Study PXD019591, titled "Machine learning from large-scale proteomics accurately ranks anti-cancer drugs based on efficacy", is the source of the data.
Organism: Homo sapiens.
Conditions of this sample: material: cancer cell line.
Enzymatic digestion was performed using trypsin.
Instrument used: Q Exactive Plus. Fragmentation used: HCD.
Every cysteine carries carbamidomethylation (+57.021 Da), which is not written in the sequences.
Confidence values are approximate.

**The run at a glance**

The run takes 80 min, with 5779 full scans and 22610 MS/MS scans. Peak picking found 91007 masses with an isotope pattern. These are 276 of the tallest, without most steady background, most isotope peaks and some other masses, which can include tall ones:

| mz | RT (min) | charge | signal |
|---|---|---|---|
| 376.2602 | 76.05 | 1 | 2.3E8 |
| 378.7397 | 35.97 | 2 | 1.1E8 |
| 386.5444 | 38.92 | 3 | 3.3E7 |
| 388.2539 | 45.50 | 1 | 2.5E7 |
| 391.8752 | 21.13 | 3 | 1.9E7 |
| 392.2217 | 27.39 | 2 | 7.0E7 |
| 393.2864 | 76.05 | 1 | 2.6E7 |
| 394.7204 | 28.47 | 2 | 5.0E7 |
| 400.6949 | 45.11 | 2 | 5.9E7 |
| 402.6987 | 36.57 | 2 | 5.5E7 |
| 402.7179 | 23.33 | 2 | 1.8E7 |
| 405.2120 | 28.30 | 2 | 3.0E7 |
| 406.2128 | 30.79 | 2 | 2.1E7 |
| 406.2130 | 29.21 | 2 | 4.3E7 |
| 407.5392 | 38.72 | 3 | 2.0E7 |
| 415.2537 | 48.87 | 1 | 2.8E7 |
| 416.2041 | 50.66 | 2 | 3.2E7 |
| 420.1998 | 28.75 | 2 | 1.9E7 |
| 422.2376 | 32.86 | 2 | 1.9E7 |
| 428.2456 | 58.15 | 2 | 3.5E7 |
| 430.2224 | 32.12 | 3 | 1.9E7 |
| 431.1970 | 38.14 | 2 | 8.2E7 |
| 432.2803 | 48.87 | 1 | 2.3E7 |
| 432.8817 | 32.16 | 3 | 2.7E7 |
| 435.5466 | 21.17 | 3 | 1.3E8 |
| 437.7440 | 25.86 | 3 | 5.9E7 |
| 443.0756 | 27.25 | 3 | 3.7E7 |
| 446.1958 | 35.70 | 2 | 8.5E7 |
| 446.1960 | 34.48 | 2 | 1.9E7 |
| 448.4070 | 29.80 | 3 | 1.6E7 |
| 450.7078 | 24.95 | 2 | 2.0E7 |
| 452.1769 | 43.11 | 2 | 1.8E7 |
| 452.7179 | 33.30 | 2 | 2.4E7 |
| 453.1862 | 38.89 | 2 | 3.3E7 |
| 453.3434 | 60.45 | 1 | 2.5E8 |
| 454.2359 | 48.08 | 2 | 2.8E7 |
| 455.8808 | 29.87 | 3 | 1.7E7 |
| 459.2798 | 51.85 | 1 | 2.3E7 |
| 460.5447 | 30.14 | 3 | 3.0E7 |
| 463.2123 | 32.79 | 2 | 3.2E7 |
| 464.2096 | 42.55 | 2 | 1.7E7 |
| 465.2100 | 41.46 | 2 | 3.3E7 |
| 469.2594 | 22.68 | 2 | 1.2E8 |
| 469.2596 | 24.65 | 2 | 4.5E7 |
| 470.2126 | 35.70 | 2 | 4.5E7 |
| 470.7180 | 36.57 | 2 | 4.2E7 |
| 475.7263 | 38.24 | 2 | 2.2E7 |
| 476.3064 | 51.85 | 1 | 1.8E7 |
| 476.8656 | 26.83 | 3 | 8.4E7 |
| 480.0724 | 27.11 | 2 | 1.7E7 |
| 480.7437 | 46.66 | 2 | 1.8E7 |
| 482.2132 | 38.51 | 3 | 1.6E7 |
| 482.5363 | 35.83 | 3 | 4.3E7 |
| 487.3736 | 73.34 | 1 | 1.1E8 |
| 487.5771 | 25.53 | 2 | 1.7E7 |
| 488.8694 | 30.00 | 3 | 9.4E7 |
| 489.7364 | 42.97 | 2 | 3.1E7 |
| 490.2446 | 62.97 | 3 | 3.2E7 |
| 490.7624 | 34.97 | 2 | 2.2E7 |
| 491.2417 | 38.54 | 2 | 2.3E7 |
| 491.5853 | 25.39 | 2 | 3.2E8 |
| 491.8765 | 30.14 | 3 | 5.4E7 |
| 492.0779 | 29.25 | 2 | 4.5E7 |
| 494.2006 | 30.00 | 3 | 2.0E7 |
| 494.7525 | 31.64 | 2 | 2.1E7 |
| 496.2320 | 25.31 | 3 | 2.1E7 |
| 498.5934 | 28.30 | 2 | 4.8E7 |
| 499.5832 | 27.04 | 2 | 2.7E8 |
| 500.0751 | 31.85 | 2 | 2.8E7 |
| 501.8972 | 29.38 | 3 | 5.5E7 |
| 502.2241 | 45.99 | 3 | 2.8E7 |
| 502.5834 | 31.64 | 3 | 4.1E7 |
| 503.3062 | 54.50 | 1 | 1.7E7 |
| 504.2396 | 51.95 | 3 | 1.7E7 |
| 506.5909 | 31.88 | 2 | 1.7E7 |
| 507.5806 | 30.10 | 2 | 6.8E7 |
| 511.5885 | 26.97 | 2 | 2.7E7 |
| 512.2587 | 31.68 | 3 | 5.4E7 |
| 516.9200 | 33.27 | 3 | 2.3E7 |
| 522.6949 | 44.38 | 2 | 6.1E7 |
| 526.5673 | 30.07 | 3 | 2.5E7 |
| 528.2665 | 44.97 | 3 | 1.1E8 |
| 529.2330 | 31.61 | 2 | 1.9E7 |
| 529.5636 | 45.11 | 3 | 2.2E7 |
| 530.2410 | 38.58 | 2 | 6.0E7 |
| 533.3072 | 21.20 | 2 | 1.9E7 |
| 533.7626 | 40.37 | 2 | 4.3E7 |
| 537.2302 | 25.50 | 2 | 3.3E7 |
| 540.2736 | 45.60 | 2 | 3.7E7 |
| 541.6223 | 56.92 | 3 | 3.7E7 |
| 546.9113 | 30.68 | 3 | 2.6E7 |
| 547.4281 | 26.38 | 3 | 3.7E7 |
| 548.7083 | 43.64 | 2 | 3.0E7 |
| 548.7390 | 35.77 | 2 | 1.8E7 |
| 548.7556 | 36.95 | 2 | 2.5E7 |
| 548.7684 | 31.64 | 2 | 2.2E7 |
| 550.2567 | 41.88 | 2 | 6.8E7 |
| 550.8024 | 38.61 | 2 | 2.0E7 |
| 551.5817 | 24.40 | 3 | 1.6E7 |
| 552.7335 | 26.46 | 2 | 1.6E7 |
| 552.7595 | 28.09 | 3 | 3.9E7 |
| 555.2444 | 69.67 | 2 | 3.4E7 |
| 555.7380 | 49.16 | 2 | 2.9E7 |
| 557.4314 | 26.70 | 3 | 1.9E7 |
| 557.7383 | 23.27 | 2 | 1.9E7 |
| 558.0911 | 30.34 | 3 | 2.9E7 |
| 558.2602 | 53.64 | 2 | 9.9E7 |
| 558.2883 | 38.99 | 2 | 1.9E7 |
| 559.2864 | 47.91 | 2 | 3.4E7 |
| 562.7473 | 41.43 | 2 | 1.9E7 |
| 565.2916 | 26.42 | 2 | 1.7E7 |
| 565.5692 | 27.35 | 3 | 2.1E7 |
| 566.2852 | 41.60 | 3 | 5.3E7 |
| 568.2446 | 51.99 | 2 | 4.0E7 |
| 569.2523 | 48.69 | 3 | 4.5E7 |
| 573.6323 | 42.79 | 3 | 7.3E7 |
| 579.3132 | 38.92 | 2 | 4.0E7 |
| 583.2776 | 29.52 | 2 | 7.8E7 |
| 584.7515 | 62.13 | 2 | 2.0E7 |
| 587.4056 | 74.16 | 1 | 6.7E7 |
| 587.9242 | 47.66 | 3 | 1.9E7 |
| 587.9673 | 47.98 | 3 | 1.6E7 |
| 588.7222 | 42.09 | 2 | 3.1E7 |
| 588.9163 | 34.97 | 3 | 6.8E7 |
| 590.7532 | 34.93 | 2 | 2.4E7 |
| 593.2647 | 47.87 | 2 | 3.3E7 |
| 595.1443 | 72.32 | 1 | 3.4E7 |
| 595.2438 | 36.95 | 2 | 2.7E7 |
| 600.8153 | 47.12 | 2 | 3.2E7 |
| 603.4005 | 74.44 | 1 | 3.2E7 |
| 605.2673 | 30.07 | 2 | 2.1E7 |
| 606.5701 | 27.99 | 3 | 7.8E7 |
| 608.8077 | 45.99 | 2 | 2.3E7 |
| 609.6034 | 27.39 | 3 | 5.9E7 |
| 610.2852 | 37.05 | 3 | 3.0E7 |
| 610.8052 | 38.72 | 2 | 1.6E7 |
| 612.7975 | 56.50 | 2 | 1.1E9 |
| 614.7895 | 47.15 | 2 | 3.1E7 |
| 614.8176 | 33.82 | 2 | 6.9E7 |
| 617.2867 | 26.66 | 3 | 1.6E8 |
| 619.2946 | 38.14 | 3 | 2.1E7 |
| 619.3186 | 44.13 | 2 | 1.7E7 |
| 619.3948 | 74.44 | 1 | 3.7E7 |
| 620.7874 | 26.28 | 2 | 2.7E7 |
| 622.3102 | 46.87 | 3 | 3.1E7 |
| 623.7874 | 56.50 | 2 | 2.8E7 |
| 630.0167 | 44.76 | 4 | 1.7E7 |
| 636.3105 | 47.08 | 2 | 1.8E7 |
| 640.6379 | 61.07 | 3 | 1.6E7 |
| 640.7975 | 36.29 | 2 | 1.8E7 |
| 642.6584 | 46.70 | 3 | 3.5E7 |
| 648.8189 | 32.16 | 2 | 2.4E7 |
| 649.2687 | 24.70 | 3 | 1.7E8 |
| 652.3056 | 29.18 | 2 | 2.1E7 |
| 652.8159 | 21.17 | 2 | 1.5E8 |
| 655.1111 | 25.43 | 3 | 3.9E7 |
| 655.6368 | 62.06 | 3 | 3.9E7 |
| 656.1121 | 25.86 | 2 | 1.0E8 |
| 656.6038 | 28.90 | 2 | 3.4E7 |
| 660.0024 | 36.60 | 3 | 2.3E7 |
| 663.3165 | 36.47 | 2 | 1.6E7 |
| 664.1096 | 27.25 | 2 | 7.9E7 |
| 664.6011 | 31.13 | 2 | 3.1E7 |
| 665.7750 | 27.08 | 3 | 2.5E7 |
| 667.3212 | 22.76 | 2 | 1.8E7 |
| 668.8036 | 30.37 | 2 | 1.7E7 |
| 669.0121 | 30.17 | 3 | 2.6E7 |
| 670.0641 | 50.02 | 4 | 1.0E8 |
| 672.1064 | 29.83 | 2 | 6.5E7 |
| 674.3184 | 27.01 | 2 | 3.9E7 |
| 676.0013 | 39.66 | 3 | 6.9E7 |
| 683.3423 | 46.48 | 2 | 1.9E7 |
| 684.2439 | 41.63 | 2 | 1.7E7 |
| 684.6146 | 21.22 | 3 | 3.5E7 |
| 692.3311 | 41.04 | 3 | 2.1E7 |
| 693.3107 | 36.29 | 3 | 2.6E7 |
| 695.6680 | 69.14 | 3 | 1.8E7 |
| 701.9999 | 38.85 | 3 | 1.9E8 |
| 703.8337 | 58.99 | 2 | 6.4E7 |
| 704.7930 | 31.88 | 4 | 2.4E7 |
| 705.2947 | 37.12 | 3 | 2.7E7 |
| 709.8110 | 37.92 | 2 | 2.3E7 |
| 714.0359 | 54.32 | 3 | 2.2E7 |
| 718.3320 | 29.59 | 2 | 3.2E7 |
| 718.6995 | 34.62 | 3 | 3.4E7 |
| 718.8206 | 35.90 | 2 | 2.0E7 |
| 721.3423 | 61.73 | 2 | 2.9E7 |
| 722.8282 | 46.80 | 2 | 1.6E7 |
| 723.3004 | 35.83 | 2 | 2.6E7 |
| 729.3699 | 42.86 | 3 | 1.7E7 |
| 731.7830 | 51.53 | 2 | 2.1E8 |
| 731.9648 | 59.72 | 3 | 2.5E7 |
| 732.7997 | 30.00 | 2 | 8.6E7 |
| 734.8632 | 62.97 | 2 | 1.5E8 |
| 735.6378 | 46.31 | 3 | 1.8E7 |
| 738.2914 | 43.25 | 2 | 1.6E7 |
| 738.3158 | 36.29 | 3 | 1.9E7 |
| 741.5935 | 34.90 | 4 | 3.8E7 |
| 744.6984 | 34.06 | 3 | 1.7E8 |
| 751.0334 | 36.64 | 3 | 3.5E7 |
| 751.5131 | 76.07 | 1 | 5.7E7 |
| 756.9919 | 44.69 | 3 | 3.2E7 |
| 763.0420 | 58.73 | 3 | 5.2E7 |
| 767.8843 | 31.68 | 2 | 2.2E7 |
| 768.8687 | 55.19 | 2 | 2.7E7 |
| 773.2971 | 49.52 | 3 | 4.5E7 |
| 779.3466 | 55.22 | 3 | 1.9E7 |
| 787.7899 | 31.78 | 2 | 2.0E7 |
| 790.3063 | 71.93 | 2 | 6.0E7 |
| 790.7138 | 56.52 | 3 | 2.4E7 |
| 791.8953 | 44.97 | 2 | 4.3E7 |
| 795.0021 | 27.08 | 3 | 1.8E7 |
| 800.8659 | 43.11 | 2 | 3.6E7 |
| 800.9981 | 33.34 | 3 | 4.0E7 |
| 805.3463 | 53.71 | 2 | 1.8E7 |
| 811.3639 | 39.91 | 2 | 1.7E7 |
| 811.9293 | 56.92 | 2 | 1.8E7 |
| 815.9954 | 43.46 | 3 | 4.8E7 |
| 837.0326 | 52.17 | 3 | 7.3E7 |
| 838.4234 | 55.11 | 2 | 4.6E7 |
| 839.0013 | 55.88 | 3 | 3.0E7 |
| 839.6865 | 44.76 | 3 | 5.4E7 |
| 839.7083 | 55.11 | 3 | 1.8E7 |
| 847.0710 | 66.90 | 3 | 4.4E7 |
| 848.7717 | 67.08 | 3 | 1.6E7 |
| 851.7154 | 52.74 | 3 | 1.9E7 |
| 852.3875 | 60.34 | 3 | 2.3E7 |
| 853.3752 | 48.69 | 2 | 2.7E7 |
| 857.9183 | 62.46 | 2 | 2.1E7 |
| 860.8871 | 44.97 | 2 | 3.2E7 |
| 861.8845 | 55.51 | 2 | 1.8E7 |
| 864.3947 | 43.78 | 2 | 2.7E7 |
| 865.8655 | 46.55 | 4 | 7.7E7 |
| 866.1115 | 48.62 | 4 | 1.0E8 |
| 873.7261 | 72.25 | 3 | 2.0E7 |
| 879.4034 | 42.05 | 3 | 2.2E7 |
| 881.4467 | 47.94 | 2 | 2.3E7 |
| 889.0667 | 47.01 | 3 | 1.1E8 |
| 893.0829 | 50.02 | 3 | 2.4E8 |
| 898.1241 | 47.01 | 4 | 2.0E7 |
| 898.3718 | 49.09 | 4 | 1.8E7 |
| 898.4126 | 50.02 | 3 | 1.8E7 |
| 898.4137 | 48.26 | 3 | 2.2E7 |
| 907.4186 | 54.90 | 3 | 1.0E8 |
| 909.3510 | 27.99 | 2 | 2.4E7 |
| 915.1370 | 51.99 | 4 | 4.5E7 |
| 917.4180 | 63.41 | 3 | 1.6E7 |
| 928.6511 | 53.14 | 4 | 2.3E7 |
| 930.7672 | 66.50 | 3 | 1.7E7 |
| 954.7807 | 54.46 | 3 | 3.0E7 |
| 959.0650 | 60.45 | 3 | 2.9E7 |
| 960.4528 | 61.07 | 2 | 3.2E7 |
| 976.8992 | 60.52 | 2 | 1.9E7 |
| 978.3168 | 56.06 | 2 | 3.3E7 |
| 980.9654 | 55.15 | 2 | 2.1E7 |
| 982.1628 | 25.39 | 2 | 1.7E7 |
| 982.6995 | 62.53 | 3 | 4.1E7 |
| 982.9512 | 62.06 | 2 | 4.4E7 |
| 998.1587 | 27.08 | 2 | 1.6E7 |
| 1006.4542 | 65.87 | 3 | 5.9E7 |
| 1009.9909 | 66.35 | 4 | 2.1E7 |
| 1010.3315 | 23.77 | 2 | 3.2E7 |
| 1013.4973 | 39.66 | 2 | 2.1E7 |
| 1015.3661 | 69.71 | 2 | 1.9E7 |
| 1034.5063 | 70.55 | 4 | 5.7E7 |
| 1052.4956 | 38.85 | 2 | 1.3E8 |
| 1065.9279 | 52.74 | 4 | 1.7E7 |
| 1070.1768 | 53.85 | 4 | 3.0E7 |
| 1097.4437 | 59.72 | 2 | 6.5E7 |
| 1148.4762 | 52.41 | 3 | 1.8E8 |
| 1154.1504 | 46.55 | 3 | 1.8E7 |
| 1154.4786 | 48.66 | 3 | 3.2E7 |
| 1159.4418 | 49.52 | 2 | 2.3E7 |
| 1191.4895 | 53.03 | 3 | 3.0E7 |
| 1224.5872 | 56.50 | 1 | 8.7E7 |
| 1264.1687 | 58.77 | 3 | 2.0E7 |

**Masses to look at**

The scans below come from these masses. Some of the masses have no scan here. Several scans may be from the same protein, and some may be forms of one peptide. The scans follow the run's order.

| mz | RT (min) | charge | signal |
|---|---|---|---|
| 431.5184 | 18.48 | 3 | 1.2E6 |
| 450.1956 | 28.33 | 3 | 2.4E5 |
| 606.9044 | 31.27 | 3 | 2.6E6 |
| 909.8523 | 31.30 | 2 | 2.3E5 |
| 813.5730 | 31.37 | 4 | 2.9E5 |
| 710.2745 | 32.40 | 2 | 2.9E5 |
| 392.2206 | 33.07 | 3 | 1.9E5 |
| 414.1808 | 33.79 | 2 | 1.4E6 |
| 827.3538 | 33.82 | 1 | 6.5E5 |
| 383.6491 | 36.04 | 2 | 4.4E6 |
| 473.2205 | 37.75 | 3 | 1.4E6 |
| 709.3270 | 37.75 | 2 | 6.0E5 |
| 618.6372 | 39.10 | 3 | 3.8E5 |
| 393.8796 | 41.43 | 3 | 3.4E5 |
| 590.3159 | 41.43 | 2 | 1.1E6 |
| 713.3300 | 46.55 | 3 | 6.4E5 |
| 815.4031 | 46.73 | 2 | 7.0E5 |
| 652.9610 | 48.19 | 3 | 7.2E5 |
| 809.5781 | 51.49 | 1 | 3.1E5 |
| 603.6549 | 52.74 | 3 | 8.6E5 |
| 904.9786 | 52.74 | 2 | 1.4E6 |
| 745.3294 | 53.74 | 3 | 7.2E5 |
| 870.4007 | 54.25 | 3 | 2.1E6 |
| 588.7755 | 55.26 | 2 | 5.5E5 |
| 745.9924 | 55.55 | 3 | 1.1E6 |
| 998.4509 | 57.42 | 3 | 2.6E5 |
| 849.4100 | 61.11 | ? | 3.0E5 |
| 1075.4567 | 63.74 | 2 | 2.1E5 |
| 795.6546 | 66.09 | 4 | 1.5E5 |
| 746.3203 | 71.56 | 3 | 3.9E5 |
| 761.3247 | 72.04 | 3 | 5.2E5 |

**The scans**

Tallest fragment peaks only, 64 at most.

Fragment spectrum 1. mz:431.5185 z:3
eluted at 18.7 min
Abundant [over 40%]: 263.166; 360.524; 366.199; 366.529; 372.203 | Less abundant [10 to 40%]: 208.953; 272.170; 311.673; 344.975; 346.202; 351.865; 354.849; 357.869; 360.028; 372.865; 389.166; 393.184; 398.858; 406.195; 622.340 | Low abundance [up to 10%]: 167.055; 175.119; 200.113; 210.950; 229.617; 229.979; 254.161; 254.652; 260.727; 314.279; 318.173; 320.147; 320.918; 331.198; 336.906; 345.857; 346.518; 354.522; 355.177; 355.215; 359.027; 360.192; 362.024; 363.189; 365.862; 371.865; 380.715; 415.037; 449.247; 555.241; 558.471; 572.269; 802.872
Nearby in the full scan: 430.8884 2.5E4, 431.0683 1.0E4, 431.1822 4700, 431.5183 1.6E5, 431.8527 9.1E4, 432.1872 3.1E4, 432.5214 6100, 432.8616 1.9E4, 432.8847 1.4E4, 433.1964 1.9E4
Annotation: no ion series assigned
Peptide call: unassigned

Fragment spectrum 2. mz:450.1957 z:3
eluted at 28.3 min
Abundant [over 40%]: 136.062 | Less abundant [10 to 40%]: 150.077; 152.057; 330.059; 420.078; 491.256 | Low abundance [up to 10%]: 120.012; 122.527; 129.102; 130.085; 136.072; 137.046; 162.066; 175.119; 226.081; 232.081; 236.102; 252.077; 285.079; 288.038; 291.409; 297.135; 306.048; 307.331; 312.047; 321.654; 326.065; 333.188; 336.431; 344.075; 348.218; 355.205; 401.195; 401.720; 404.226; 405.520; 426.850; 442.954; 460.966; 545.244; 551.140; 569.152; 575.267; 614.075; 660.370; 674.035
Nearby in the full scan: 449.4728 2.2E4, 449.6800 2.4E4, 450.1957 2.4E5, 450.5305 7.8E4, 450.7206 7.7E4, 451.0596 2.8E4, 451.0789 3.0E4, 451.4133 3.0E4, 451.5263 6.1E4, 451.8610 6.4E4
Annotation: y1 at 175.119, y3 at 333.188, y4 at 404.226, y5 at 491.256
Peptide call: ATSSS(+79.97)SGSLSATGR
Conf.: very low
Next best: ATSS(+79.97)SSGSLSATGR (very low); ATSSSSGS(+79.97)LSATGR (very low); ATSSSS(+79.97)GSLSATGR (very low)
Too few site-determining ions to place the modification firmly.

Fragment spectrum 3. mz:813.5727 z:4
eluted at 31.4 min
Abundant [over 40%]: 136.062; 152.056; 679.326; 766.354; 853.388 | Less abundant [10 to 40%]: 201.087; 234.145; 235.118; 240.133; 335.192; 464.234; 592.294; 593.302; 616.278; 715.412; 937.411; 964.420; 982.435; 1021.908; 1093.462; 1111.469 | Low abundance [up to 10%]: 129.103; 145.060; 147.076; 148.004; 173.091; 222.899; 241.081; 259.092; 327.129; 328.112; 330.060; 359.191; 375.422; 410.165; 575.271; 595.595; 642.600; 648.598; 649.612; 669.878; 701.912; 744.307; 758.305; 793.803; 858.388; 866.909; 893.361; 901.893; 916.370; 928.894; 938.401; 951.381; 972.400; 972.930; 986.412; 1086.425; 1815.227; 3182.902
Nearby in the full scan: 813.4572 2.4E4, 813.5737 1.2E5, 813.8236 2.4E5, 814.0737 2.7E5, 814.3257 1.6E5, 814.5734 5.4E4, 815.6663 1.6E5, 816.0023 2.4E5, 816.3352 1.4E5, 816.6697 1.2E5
Annotation: y2 at 234.145, y3 at 335.192, y4 at 464.234, y5 at 592.294, y6 at 679.326, y7 at 766.354, y8 at 853.388, y9 at 982.435, y10 at 1111.469, b2 at 145.060, b4 at 359.191, b6 at 593.302, b17(2+) at 916.370, y1-18 at 129.103, y5-17 at 575.271, y9-18 at 964.420, y10-18 at 1093.462, b3-18 at 240.133, b19-98(2+) at 986.412, b20-98(2+) at 1021.908, b21-98(2+) at 1086.425, AE-28 internal at 173.091, AE internal at 201.087, PH internal at 235.118, EE-18 internal at 241.081, EE internal at 259.092
Peptide call: GSLTPHPAACDKDGQT(+79.97)DS(+79.97)AAEESSSQETSK
Conf.: moderate
Next best: GSLT(+79.97)PHPAACDKDGQTDS(+79.97)AAEESSSQETSK (very low)
Too few site-determining ions to place the modification firmly.

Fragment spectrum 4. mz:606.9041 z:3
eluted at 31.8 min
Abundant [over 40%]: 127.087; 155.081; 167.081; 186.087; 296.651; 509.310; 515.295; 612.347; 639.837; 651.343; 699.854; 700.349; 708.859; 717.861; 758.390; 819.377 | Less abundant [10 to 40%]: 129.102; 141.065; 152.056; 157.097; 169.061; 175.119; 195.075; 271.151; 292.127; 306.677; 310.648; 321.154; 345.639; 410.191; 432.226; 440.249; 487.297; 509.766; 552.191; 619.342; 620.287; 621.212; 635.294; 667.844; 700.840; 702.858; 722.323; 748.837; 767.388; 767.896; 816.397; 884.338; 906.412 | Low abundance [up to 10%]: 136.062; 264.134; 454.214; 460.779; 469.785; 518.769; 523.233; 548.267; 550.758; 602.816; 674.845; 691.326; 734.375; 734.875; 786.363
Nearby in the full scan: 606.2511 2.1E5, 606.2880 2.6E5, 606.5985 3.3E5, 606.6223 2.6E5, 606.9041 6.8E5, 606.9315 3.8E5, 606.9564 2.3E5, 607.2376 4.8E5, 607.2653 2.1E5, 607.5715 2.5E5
Annotation: y1 at 175.119, y4 at 548.267, y5 at 635.294, y6 at 722.323, y7 at 819.377, y7(2+) at 410.191, y8 at 906.412, y10(2+) at 550.758, b2 at 271.151, b4 at 552.191, b4-98 at 454.214, b5-98 at 621.212
Peptide call: RNS(+79.97)NS(+79.97)PPSPSSMNQR
Conf.: very high
Next best: n/a

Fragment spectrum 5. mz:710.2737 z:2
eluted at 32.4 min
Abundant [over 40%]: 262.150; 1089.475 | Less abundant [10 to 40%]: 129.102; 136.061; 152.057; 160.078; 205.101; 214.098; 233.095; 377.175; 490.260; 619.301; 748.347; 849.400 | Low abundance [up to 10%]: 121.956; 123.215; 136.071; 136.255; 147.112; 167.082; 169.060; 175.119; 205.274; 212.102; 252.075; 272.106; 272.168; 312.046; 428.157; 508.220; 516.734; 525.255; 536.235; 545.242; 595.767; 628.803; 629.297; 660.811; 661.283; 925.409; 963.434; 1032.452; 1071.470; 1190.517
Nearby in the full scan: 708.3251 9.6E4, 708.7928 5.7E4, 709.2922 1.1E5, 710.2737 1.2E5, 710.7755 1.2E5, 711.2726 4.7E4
Annotation: y1 at 175.119, y2 at 262.150, y3 at 377.175, y4 at 490.260, y5 at 619.301, y6 at 748.347, y7 at 849.400, y8 at 963.434, b2 at 233.095, y9-98 at 1032.452, y9-98(2+) at 516.734, y10-98 at 1089.475, y10-98(2+) at 545.242, y11-98 at 1190.517, y11-98(2+) at 595.767, b3-18 at 272.106, a2 at 205.101, parent-98(2+) at 661.283
Peptide call: MTGS(+79.97)NTEEIDSR
Conf.: very high
Next best: n/a

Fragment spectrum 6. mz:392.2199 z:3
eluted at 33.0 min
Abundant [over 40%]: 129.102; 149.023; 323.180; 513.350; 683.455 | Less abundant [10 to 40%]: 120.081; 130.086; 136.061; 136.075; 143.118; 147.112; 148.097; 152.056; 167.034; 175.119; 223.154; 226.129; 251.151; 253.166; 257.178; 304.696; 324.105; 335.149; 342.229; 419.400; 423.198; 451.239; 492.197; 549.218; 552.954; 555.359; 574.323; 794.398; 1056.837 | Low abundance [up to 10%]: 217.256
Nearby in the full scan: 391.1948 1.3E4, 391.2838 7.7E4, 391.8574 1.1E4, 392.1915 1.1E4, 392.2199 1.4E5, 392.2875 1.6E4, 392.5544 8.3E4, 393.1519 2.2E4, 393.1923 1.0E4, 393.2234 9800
Annotation: y1 at 147.112, y4 at 513.350, y4(2+) at 257.178, y6 at 683.455, y6(2+) at 342.229, b2 at 324.105, b4 at 492.197, b5 at 549.218, y1-18 at 129.102, y1-17 at 130.086, b2-98 at 226.129, b3-98 at 323.180, b5-98 at 451.239
Peptide call: RS(+79.97)PAGLLRPK
Conf.: very high
Next best: n/a

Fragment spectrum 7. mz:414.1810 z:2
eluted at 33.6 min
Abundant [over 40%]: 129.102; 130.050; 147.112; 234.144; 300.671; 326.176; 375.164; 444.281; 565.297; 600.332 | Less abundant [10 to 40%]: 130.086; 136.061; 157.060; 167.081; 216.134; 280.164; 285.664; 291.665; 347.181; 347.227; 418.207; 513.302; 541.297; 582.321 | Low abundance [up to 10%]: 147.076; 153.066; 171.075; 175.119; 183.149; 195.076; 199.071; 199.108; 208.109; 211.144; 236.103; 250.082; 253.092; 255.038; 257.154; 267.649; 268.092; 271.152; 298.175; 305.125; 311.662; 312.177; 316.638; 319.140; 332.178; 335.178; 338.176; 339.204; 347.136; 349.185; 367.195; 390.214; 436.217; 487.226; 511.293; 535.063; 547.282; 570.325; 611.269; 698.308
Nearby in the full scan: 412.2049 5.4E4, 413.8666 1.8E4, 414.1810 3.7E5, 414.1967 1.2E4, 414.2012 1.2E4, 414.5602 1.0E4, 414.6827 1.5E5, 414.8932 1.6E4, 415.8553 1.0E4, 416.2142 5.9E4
Annotation: y1 at 147.112, y2 at 234.144, y3 at 347.227, y4 at 444.281, y6 at 698.308, b1 at 130.050, y1-18 at 129.102, y1-17 at 130.086, y2-18 at 216.134, y5-98 at 513.302, y5-98(2+) at 257.154, y6-98 at 600.332, y6-98(2+) at 300.671, b2-18 at 199.071, PL-28 internal at 183.149, PL internal at 211.144, SS(+79.97) internal at 255.038, PLS-18 internal at 280.164, PLS internal at 298.175
Peptide call: (+42.01)-SSS(+79.97)PLSK
Conf.: high
Next best: n/a

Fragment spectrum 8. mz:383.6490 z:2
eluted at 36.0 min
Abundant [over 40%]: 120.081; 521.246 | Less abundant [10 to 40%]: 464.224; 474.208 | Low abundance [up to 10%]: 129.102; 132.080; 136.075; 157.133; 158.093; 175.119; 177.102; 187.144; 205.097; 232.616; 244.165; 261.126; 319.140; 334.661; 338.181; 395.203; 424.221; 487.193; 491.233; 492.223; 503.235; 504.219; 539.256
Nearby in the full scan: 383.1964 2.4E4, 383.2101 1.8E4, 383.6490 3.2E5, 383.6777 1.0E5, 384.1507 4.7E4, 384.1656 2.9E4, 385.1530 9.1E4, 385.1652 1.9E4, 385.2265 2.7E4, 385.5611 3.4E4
Annotation: b2 at 205.097, y5-98 at 464.224, y5-98(2+) at 232.616, y6-98 at 521.246, y6-98(2+) at 261.126, a2 at 177.102, parent-98(2+) at 334.661, imm(F) at 120.081
Peptide call: FGAPHAS(+79.97)
Conf.: very low
Next best: n/a

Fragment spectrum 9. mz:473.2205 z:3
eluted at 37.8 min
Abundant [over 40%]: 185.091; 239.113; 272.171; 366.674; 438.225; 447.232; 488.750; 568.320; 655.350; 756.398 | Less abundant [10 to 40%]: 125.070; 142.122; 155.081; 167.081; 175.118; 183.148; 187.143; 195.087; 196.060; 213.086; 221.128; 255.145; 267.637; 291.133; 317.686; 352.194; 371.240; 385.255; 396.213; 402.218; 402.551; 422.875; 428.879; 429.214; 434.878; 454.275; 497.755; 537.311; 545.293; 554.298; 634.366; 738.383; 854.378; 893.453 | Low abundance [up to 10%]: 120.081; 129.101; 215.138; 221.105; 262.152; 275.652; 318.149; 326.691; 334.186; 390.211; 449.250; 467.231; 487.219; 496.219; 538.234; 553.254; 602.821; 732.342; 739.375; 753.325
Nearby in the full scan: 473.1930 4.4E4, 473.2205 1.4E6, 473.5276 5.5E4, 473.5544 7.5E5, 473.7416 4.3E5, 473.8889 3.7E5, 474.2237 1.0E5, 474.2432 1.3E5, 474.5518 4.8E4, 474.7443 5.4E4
Annotation: y1 at 175.118, y2 at 272.171, y3 at 385.255, y6 at 753.325, y7 at 854.378, y8(2+) at 496.219, y11(3+) at 434.878, b2 at 213.086, y2-17 at 255.145, y4-98 at 454.275, y5-98 at 568.320, y6-98 at 655.350, y7-98 at 756.398, y8-98 at 893.453, y8-98(2+) at 447.232, y8-18(2+) at 487.219, y9-98(2+) at 497.755, y9-17(2+) at 538.234, y10-98(2+) at 554.298, y11-98(2+) at 602.821, a2 at 185.091, LT-28 internal at 187.143, LT internal at 215.138, TH internal at 239.113, LTH-18 internal at 334.186, LTH internal at 352.194, PLTH internal at 449.250
Peptide call: DPLTHTSNS(+79.97)LPR
Conf.: very high
Next best: n/a

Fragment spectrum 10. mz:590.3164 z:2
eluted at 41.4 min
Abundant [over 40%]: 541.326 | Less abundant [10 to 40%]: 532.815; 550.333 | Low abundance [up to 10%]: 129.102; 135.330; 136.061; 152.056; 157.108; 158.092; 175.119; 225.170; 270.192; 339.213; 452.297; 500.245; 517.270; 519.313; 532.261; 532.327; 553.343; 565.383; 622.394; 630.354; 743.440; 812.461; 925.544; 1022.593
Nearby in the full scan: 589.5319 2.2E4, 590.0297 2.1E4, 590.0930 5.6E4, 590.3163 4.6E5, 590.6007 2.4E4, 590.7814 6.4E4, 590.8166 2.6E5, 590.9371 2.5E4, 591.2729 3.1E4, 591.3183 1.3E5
Annotation: y1 at 175.119, y5 at 517.270, y6 at 630.354, y7 at 743.440, b2 at 270.192, y1-18 at 157.108, y1-17 at 158.092, y5-17 at 500.245, y8-98 at 812.461, y9-98 at 925.544, b3-98 at 339.213, b4-98 at 452.297, b4-18 at 532.261, b5-98 at 565.383, b6-98 at 622.394, parent-98(2+) at 541.326
Peptide call: RLS(+79.97)IIGPTSR
Conf.: very high
Next best: n/a

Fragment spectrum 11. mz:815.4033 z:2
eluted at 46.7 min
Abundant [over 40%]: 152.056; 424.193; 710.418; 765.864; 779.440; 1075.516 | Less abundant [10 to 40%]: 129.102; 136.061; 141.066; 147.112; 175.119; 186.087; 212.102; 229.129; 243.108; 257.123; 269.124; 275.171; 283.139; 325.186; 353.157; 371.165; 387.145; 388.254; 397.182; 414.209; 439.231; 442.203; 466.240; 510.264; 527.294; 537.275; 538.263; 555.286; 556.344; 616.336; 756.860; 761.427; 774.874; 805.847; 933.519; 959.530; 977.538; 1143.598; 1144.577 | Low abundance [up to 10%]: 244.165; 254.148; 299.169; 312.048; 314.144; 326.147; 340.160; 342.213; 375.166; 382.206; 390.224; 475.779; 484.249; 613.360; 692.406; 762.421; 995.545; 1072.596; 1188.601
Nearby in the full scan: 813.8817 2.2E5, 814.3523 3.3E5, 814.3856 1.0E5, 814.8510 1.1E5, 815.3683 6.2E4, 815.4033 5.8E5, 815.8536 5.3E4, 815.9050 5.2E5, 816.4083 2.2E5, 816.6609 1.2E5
Annotation: y1 at 147.112, y3 at 275.171, y4 at 388.254, y6 at 556.344, y7 at 613.360, y8 at 710.418, y11 at 1075.516, y11(2+) at 538.263, y12 at 1188.601, b3 at 186.087, b4 at 257.123, b5 at 314.144, b6 at 371.165, b7 at 442.203, b8 at 555.286, y1-18 at 129.102, y9-98 at 779.440, y9-98(2+) at 390.224, y11-98 at 977.538, b6-18 at 353.157, b7-18 at 424.193, b8-18 at 537.275, b15-98 at 1144.577, a4 at 229.129, a7 at 414.209, a8 at 527.294, GGAL internal at 299.169
Peptide call: GGAAGGALPTS(+79.97)PGPALGAK
Conf.: very high
Next best: n/a

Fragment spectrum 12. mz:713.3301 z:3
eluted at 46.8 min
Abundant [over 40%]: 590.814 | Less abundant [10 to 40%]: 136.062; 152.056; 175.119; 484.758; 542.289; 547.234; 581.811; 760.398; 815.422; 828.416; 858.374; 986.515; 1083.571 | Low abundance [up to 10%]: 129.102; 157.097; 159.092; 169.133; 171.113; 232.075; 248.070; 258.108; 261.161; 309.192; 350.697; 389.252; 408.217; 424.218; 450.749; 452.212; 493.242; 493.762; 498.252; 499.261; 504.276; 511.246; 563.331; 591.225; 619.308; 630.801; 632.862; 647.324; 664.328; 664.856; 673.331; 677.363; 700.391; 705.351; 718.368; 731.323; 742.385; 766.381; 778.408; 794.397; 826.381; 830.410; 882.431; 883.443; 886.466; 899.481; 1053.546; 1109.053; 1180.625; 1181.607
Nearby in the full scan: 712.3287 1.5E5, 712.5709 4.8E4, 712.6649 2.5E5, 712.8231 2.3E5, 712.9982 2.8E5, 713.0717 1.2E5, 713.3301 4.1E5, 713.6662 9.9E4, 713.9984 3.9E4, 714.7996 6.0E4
Annotation: y1 at 175.119, y8 at 986.515, y8(2+) at 493.762, y9 at 1083.571, y9(2+) at 542.289, y10 at 1180.625, y10(2+) at 590.814, y8-18(2+) at 484.758, y10-18(2+) at 581.811, LG internal at 171.113
Peptide call: S(+79.97)VLGPVS(+79.97)TGPPPVNKPEM(+15.99)R
Conf.: low
Next best: S(+79.97)VLGPVST(+79.97)GPPPVNKPEM(+15.99)R (very low)
Too few site-determining ions to place the modification firmly.

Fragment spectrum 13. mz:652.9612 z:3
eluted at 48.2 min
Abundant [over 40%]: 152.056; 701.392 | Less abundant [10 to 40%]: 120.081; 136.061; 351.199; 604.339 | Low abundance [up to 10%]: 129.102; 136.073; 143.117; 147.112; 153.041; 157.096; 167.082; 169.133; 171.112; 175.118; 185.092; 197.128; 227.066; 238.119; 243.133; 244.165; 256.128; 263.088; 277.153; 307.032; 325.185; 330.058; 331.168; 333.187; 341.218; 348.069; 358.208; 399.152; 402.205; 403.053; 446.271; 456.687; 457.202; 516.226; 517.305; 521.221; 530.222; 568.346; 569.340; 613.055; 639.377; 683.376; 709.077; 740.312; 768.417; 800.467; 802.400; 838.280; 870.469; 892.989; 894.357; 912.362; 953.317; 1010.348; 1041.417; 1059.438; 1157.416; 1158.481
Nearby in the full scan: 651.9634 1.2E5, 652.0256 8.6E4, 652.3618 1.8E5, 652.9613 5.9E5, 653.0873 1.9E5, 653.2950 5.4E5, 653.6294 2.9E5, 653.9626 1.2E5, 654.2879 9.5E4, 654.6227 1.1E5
Annotation: y1 at 175.118, y3 at 333.187, y4 at 446.271, y5 at 517.305, y6 at 604.339, y7 at 701.392, y7(2+) at 351.199, y8 at 800.467, b3 at 331.168, b9 at 953.317, b10 at 1010.348, b11 at 1157.416, y7-18 at 683.376, b5-98 at 457.202, b8-98 at 740.312, b10-98 at 912.362, b10-98(2+) at 456.687, b11-98 at 1059.438, b11-98(2+) at 530.222, LG-28 internal at 143.117, PS-28 internal at 157.096, PS-18 internal at 167.082, VP-28 internal at 169.133, LG internal at 171.112, PS internal at 185.092, VP internal at 197.128, PSA-18 internal at 238.119, PSA internal at 256.128, PGED internal at 399.152, imm(F) at 120.081
Peptide call: SDKGS(+79.97)PGEDGFVPSALGTR
Conf.: high
Next best: S(+79.97)DKGSPGEDGFVPSALGTR (very low)
Too few site-determining ions to place the modification firmly.

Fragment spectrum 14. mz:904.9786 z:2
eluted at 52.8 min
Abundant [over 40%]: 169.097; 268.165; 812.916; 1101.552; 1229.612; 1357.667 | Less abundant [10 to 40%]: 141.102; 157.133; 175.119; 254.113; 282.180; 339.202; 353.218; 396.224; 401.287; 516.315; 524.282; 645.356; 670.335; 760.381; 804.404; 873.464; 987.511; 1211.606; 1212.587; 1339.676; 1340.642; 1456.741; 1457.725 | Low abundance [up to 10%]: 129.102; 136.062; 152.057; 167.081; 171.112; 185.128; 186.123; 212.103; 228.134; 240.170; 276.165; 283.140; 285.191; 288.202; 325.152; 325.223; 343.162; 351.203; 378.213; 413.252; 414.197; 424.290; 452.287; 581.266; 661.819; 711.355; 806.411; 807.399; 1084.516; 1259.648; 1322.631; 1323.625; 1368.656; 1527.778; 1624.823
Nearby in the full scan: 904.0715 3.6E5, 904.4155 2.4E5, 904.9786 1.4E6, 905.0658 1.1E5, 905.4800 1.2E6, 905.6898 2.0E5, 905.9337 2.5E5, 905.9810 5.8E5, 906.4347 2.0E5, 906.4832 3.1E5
Annotation: y1 at 175.119, y2 at 288.202, y3 at 401.287, y4 at 516.315, y5 at 645.356, y6 at 760.381, y7 at 873.464, y8 at 987.511, y9 at 1101.552, y10 at 1229.612, y11 at 1357.667, y12 at 1456.741, y13 at 1527.778, y14 at 1624.823, y14(2+) at 812.916, b2 at 185.128, b3 at 282.180, b4 at 353.218, b5 at 452.287, y9-17 at 1084.516, y10-18 at 1211.606, y10-17 at 1212.587, y11-17 at 1340.642, y11-18(2+) at 670.335, y14-17(2+) at 804.404, a2 at 157.133, a4 at 325.223, a5 at 424.290, PA-28 internal at 141.102, PA internal at 169.097, AV internal at 171.112, VQ internal at 228.134, PAV internal at 268.165, NLD internal at 343.162, PAVQ internal at 396.224, PAVQQ internal at 524.282
Peptide call: ALPAVQQNNLDEDLIR
Conf.: very high
Next best: n/a

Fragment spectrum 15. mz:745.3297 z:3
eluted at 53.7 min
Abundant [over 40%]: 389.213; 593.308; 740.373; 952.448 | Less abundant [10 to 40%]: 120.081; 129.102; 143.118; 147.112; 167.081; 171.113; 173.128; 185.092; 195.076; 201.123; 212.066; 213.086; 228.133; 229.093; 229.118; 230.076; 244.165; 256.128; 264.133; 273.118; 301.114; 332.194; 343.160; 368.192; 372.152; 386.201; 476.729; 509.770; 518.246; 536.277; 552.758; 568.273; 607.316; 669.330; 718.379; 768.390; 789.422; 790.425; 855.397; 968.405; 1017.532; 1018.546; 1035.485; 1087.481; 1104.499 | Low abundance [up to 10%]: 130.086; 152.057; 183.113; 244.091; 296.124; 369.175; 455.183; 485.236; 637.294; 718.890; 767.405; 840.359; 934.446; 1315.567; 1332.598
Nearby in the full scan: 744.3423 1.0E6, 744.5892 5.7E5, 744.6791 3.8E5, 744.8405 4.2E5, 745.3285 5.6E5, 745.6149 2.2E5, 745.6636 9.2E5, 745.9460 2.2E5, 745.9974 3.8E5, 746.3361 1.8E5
Annotation: y1 at 147.112, y3 at 332.194, y4 at 389.213, y5 at 536.277, y6 at 593.308, y7 at 740.373, y8 at 855.397, y9 at 952.448, y9(2+) at 476.729, b2 at 171.113, b3 at 228.133, b4 at 343.160, b6 at 485.236, y1-18 at 129.102, y1-17 at 130.086, y9-18 at 934.446, y10-98 at 1035.485, y10-98(2+) at 518.246, b7-18 at 568.273, b9-18 at 768.390, a2 at 143.118, TV-28 internal at 173.128, TV-18 internal at 183.113, PD-28 internal at 185.092, TV internal at 201.123, PD internal at 213.086, NN internal at 229.093, GGD internal at 230.076, GDA internal at 244.091, GGDA internal at 301.114, imm(F) at 120.081
Peptide call: IGGDAATTVNNST(+79.97)PDFGFGGQK
Conf.: high
Next best: IGGDAATTVNNS(+79.97)TPDFGFGGQK (very low)
Too few site-determining ions to place the modification firmly.

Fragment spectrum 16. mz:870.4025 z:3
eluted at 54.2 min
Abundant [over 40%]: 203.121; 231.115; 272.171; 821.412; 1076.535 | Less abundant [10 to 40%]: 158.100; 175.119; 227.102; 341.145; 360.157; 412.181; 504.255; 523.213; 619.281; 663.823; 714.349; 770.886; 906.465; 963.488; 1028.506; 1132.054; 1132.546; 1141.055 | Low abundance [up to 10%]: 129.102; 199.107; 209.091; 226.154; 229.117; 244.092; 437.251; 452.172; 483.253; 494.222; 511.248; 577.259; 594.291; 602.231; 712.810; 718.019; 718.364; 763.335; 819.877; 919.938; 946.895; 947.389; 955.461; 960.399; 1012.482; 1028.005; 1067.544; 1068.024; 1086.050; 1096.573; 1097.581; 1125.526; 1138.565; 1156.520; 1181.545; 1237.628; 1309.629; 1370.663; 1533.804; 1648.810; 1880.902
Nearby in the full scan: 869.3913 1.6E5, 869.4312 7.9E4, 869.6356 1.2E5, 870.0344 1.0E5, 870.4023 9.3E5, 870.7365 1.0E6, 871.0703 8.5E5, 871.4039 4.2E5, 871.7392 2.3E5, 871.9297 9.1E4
Annotation: y1 at 175.119, y2 at 272.171, y4 at 602.231, y11(2+) at 712.810, y12(2+) at 763.335, y13(2+) at 819.877, y15(2+) at 919.938, y16(2+) at 955.461, y17(2+) at 1012.482, y19(2+) at 1125.526, b2 at 231.115, b3 at 360.157, y4-98 at 504.255, y5-98 at 619.281, y8-98 at 960.399, y11-98(2+) at 663.823, y12-98(2+) at 714.349, y13-98(2+) at 770.886, y14-98(2+) at 821.412, y16-98(2+) at 906.465, y17-98(2+) at 963.488, y18-98(2+) at 1028.005, y19-98(2+) at 1076.535, y20-98(2+) at 1141.055, b14-18 at 1533.804, a2 at 203.121, TP internal at 199.107, EP-18 internal at 209.091, EP internal at 227.102, VE internal at 229.117, EN internal at 244.092, PEN internal at 341.145, PENA internal at 412.181, PENAV internal at 511.248, y18-98(2+) isotope at 1028.506
Peptide call: MVEPENAVTITPLRPEDDYS(+79.97)PR
Conf.: very high
Next best: n/a

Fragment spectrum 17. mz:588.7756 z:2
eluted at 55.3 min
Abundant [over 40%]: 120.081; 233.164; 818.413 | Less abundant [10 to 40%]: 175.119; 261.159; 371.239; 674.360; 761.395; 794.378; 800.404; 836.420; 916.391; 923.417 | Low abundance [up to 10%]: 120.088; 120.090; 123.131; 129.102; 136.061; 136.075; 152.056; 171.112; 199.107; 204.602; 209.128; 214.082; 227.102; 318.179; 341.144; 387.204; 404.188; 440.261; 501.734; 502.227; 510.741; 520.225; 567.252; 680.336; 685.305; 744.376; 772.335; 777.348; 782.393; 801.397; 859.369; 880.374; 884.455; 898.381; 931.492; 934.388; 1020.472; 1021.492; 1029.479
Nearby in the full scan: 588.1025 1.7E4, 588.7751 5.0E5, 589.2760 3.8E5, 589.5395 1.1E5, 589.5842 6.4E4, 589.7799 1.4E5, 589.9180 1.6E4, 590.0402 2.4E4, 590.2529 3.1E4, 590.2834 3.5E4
Annotation: y1 at 175.119, y3 at 371.239, y5 at 685.305, y6 at 772.335, y7 at 859.369, y8 at 916.391, y9 at 1029.479, b2 at 261.159, b3 at 318.179, y4-98 at 440.261, y4-18 at 520.225, y6-98 at 674.360, y7-98 at 761.395, y8-98 at 818.413, y8-18 at 898.381, y9-98 at 931.492, b4-18 at 387.204, a2 at 233.164, LG internal at 171.112, imm(F) at 120.081
Peptide call: FLGSSFS(+79.97)PVR
Conf.: very high
Next best: n/a

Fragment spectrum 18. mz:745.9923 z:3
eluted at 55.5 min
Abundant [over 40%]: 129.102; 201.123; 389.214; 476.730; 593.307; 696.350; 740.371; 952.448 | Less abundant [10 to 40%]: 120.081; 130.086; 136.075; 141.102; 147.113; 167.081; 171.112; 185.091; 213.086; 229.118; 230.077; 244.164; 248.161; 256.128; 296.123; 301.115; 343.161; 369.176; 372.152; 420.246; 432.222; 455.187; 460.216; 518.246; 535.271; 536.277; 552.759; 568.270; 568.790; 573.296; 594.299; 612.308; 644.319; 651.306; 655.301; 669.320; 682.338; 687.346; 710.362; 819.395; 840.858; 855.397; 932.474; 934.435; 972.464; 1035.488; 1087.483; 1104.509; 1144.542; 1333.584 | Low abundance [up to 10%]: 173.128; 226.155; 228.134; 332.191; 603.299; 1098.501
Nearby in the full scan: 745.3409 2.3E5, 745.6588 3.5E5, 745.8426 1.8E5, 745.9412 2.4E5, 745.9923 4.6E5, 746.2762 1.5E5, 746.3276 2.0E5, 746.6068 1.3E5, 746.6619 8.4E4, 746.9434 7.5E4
Annotation: y1 at 147.113, y3 at 332.191, y4 at 389.214, y5 at 536.277, y6 at 593.307, y7 at 740.371, y8 at 855.397, y9 at 952.448, y9(2+) at 476.730, b2 at 171.112, b3 at 228.134, b4 at 343.161, y1-18 at 129.102, y1-17 at 130.086, y9-18 at 934.435, y10-18 at 1035.488, y10-18(2+) at 518.246, b7-18 at 568.270, b8-98 at 669.320, GGD internal at 230.077, GGDA internal at 301.115, imm(F) at 120.081
Peptide call: IGGDAATT(+79.97)VN(+0.98)NSTPDFGFGGQK at M+1
Conf.: low
Next best: IGGDAATT(+79.97)VNN(+0.98)STPDFGFGGQK at M+1 (very low); IGGDAATTVNNST(+79.97)PDFGFGGQK at M+2 (very low)

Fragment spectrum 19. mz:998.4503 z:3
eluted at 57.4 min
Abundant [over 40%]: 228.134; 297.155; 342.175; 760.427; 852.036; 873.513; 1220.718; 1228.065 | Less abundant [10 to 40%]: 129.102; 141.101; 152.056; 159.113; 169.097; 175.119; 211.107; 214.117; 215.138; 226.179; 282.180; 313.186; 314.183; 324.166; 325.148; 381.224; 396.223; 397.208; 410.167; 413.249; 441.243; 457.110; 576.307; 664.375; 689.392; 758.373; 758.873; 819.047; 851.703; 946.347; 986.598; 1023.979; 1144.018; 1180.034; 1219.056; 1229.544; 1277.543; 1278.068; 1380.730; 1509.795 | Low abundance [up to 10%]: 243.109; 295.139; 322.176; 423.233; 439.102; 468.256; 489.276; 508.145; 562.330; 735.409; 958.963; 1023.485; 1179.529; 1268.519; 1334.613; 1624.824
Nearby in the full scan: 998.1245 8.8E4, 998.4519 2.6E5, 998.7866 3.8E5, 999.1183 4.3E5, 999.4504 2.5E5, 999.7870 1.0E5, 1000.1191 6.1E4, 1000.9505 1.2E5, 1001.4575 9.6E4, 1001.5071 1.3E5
Annotation: y1 at 175.119, y4 at 489.276, y5 at 576.307, y6 at 689.392, y7 at 760.427, y8 at 873.513, y9 at 986.598, y10(2+) at 562.330, y11 at 1220.718, y12 at 1380.730, y13 at 1509.795, y14 at 1624.824, y16(2+) at 958.963, y17(2+) at 1023.485, b2 at 228.134, b4 at 342.175, b5 at 441.243, y20-98(2+) at 1144.018, y21-98(2+) at 1179.529, y22-98(2+) at 1228.065, y22-17(2+) at 1268.519, y25-98(2+) at 1334.613, b2-17 at 211.107, b4-18 at 324.166, b4-17 at 325.148, b5-18 at 423.233, a4 at 314.183, a5 at 413.249, PA-28 internal at 141.101, PA internal at 169.097, GGV internal at 214.117, QGG internal at 243.109, PAGS(+79.97)D internal at 508.145, y17(2+) isotope at 1023.979
Peptide call: VQGGVPAGS(+79.97)DEYEDECPHLIALSSLNR
Conf.: very high
Next best: n/a

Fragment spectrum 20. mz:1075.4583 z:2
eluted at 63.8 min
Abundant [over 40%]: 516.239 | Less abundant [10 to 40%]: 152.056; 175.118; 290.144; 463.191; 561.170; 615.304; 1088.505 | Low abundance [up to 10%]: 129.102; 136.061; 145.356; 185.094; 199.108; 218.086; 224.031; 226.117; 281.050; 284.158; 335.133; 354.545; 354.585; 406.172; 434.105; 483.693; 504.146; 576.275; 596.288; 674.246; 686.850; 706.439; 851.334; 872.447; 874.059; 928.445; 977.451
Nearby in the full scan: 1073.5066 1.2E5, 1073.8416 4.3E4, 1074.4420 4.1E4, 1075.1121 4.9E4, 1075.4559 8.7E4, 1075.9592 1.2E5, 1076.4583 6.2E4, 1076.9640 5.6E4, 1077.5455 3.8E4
Annotation: y1 at 175.118, y2 at 290.144, y4 at 516.239, y5 at 615.304, y8 at 872.447, y10 at 1088.505, b5 at 504.146, b6 at 561.170, b7 at 674.246, b4-98 at 335.133, b5-98 at 406.172, b6-98 at 463.191, b7-98 at 576.275, b9-98 at 851.334
Peptide call: (-17.03)-QPS(+79.97)GAGLCDISEGTVVPEDR
Conf.: very high
Next best: n/a

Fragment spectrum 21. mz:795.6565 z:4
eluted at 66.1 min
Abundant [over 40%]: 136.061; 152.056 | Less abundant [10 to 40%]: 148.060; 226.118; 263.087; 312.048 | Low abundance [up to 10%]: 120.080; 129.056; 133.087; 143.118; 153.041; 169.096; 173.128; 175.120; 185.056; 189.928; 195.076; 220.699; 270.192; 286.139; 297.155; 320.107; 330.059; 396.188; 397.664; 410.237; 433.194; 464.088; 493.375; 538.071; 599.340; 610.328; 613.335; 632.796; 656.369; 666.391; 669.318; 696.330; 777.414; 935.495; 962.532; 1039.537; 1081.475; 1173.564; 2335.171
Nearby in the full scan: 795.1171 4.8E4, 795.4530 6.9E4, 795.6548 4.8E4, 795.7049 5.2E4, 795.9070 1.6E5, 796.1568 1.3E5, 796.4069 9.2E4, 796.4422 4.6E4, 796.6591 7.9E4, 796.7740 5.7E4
Annotation: y1 at 148.060, y2 at 263.087, y3 at 320.107, y4 at 433.194, b2 at 270.192, b11 at 1173.564, b3-18(2+) at 175.120, b6-98 at 610.328
Peptide call: IRPSSS(+79.97)PPTVAPASASLPQPILSNQGILGDE
Conf.: low
Next best: IRPS(+79.97)SSPPTVAPASASLPQPILSNQGILGDE (very low); IRPSS(+79.97)SPPTVAPASASLPQPILSNQGILGDE (very low)
Too few site-determining ions to place the modification firmly.

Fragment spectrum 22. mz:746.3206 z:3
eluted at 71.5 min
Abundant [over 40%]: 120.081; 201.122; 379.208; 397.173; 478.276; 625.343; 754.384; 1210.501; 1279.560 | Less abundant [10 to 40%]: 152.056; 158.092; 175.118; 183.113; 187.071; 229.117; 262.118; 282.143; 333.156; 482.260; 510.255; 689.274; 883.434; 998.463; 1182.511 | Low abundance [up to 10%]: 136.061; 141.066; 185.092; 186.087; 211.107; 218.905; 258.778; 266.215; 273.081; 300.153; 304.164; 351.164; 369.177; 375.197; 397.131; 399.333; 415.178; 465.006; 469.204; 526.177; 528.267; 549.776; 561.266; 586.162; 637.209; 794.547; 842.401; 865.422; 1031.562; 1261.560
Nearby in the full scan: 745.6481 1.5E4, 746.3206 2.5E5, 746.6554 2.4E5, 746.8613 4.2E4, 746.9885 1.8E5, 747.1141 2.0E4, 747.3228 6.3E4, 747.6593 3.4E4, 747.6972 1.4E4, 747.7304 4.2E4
Annotation: y1 at 175.118, y3 at 379.208, y4 at 478.276, y5 at 625.343, y6 at 754.384, y7 at 883.434, y8 at 998.463, y11(2+) at 689.274, b2 at 229.117, b3 at 300.153, b4 at 415.178, b5 at 528.267, y1-17 at 158.092, y7-18 at 865.422, y10-98 at 1182.511, y11-98 at 1279.560, b2-18 at 211.107, b3-18 at 282.143, b4-18 at 397.173, b5-18 at 510.255, b8-18 at 842.401, a2 at 201.122, NA internal at 186.087, AD internal at 187.071, FN internal at 262.118, FVG internal at 304.164, FNA internal at 333.156, imm(F) at 120.081
Peptide call: EVADIFNAPS(+79.97)DDEEFVGFR
Conf.: very high
Next best: n/a

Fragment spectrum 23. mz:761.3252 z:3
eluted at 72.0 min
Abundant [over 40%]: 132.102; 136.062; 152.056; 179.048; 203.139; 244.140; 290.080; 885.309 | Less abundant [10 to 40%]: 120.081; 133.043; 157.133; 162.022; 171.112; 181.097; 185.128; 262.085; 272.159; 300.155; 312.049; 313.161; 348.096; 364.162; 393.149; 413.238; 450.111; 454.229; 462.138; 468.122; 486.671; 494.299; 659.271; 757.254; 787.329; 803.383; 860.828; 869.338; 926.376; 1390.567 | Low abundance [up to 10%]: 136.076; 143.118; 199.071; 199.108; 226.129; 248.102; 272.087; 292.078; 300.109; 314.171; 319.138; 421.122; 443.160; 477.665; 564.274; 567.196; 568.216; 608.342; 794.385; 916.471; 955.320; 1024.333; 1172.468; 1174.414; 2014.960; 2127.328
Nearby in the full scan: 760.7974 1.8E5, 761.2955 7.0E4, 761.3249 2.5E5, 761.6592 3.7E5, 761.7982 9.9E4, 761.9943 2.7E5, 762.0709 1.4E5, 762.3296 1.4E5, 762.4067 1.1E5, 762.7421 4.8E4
Annotation: y1 at 132.102, y2 at 203.139, b2 at 244.140, b7 at 757.254, b8 at 885.309, b8(2+) at 443.160, b9(2+) at 486.671, b11 at 1174.414, y2-18 at 185.128, b2-18 at 226.129, b3-98 at 313.161, b5-18 at 567.196, b7-98 at 659.271, b8-98 at 787.329, b9-17 at 955.320, b9-18(2+) at 477.665, b14-98 at 1390.567
Peptide call: RSS(+79.97)SSGDQSSDSLNS(+79.97)PTLLAL
Conf.: very low
Next best: RSSSS(+79.97)GDQSSDSLNS(+79.97)PTLLAL (very low); RSSS(+79.97)SGDQSSDSLNS(+79.97)PTLLAL (very low); RS(+79.97)SSSGDQSSDSLNS(+79.97)PTLLAL (very low)
Too few site-determining ions to place the modification firmly.

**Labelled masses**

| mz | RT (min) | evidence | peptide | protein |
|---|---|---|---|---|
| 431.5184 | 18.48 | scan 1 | unassigned | - |
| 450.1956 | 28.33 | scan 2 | ATSSS(+79.97)SGSLSATGR (only a guess) | LMNB2, if the peptide is right |
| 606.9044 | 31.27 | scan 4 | RNS(+79.97)NS(+79.97)PPSPSSMNQR | IRF2BP2 |
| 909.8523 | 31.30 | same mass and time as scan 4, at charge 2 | RNS(+79.97)NS(+79.97)PPSPSSMNQR | IRF2BP2 |
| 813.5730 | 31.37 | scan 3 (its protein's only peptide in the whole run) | GSLTPHPAACDKDGQT(+79.97)DS(+79.97)AAEESSSQETSK (site uncertain) | BRPF1 (rests on one peptide) |
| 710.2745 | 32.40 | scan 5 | MTGS(+79.97)NTEEIDSR | OXR1 |
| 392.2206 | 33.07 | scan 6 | RS(+79.97)PAGLLRPK | TNRC18 |
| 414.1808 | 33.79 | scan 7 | (+42.01)-SSS(+79.97)PLSK | UBA1 (or a close relative) |
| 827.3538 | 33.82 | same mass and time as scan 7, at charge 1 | (+42.01)-SSS(+79.97)PLSK | UBA1 (or a close relative) |
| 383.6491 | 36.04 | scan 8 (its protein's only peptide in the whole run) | FGAPHAS(+79.97) (only a guess) | PPP6R2 (or a close relative), if the peptide is right (rests on one peptide) |
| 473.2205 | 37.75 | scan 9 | DPLTHTSNS(+79.97)LPR | SPAST |
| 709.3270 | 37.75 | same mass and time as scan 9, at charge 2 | DPLTHTSNS(+79.97)LPR | SPAST |
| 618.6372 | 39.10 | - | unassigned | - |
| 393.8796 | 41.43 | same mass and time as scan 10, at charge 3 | RLS(+79.97)IIGPTSR | MAP3K2 |
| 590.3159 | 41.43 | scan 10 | RLS(+79.97)IIGPTSR | MAP3K2 |
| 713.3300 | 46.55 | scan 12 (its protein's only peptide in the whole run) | S(+79.97)VLGPVS(+79.97)TGPPPVNKPEM(+15.99)R (only a guess) | FAM90A27P, if the peptide is right (rests on one peptide) |
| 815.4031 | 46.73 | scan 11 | GGAAGGALPTS(+79.97)PGPALGAK | PLCL2 |
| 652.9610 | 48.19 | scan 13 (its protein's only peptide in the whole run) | SDKGS(+79.97)PGEDGFVPSALGTR (site uncertain) | EEF1AKMT2 (rests on one peptide) |
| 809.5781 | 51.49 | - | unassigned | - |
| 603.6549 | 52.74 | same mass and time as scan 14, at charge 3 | ALPAVQQNNLDEDLIR | UBA1 |
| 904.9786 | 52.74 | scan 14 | ALPAVQQNNLDEDLIR | UBA1 |
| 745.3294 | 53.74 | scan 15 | IGGDAATTVNNST(+79.97)PDFGFGGQK (site uncertain) | KHSRP |
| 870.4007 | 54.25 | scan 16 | MVEPENAVTITPLRPEDDYS(+79.97)PR | SCRIB |
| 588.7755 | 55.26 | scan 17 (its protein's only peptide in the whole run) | FLGSSFS(+79.97)PVR | WEE1 (rests on one peptide) |
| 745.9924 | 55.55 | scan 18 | IGGDAATT(+79.97)VN(+0.98)NSTPDFGFGGQK at M+1 (modification uncertain) | KHSRP |
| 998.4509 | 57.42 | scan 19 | VQGGVPAGS(+79.97)DEYEDECPHLIALSSLNR | RIOK2 |
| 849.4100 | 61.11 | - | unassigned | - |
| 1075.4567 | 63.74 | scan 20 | (-17.03)-QPS(+79.97)GAGLCDISEGTVVPEDR | STXBP5 |
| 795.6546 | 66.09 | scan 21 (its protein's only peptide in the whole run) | IRPSSS(+79.97)PPTVAPASASLPQPILSNQGILGDE (site uncertain) | NISCH (rests on one peptide) |
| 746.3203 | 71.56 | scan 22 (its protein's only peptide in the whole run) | EVADIFNAPS(+79.97)DDEEFVGFR | CDCA7L (rests on one peptide) |
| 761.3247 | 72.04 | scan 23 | RSS(+79.97)SSGDQSSDSLNS(+79.97)PTLLAL (only a guess) | FOSL2, if the peptide is right |

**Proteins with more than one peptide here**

- Scans 7 and 14: 2 peptides of Ubiquitin-like modifier-activating enzyme 1 (UBA1, P22314). These scans cover residues 2-8 and 369-384 of its 1058 residues. 1 of the peptides could also come from a close relative.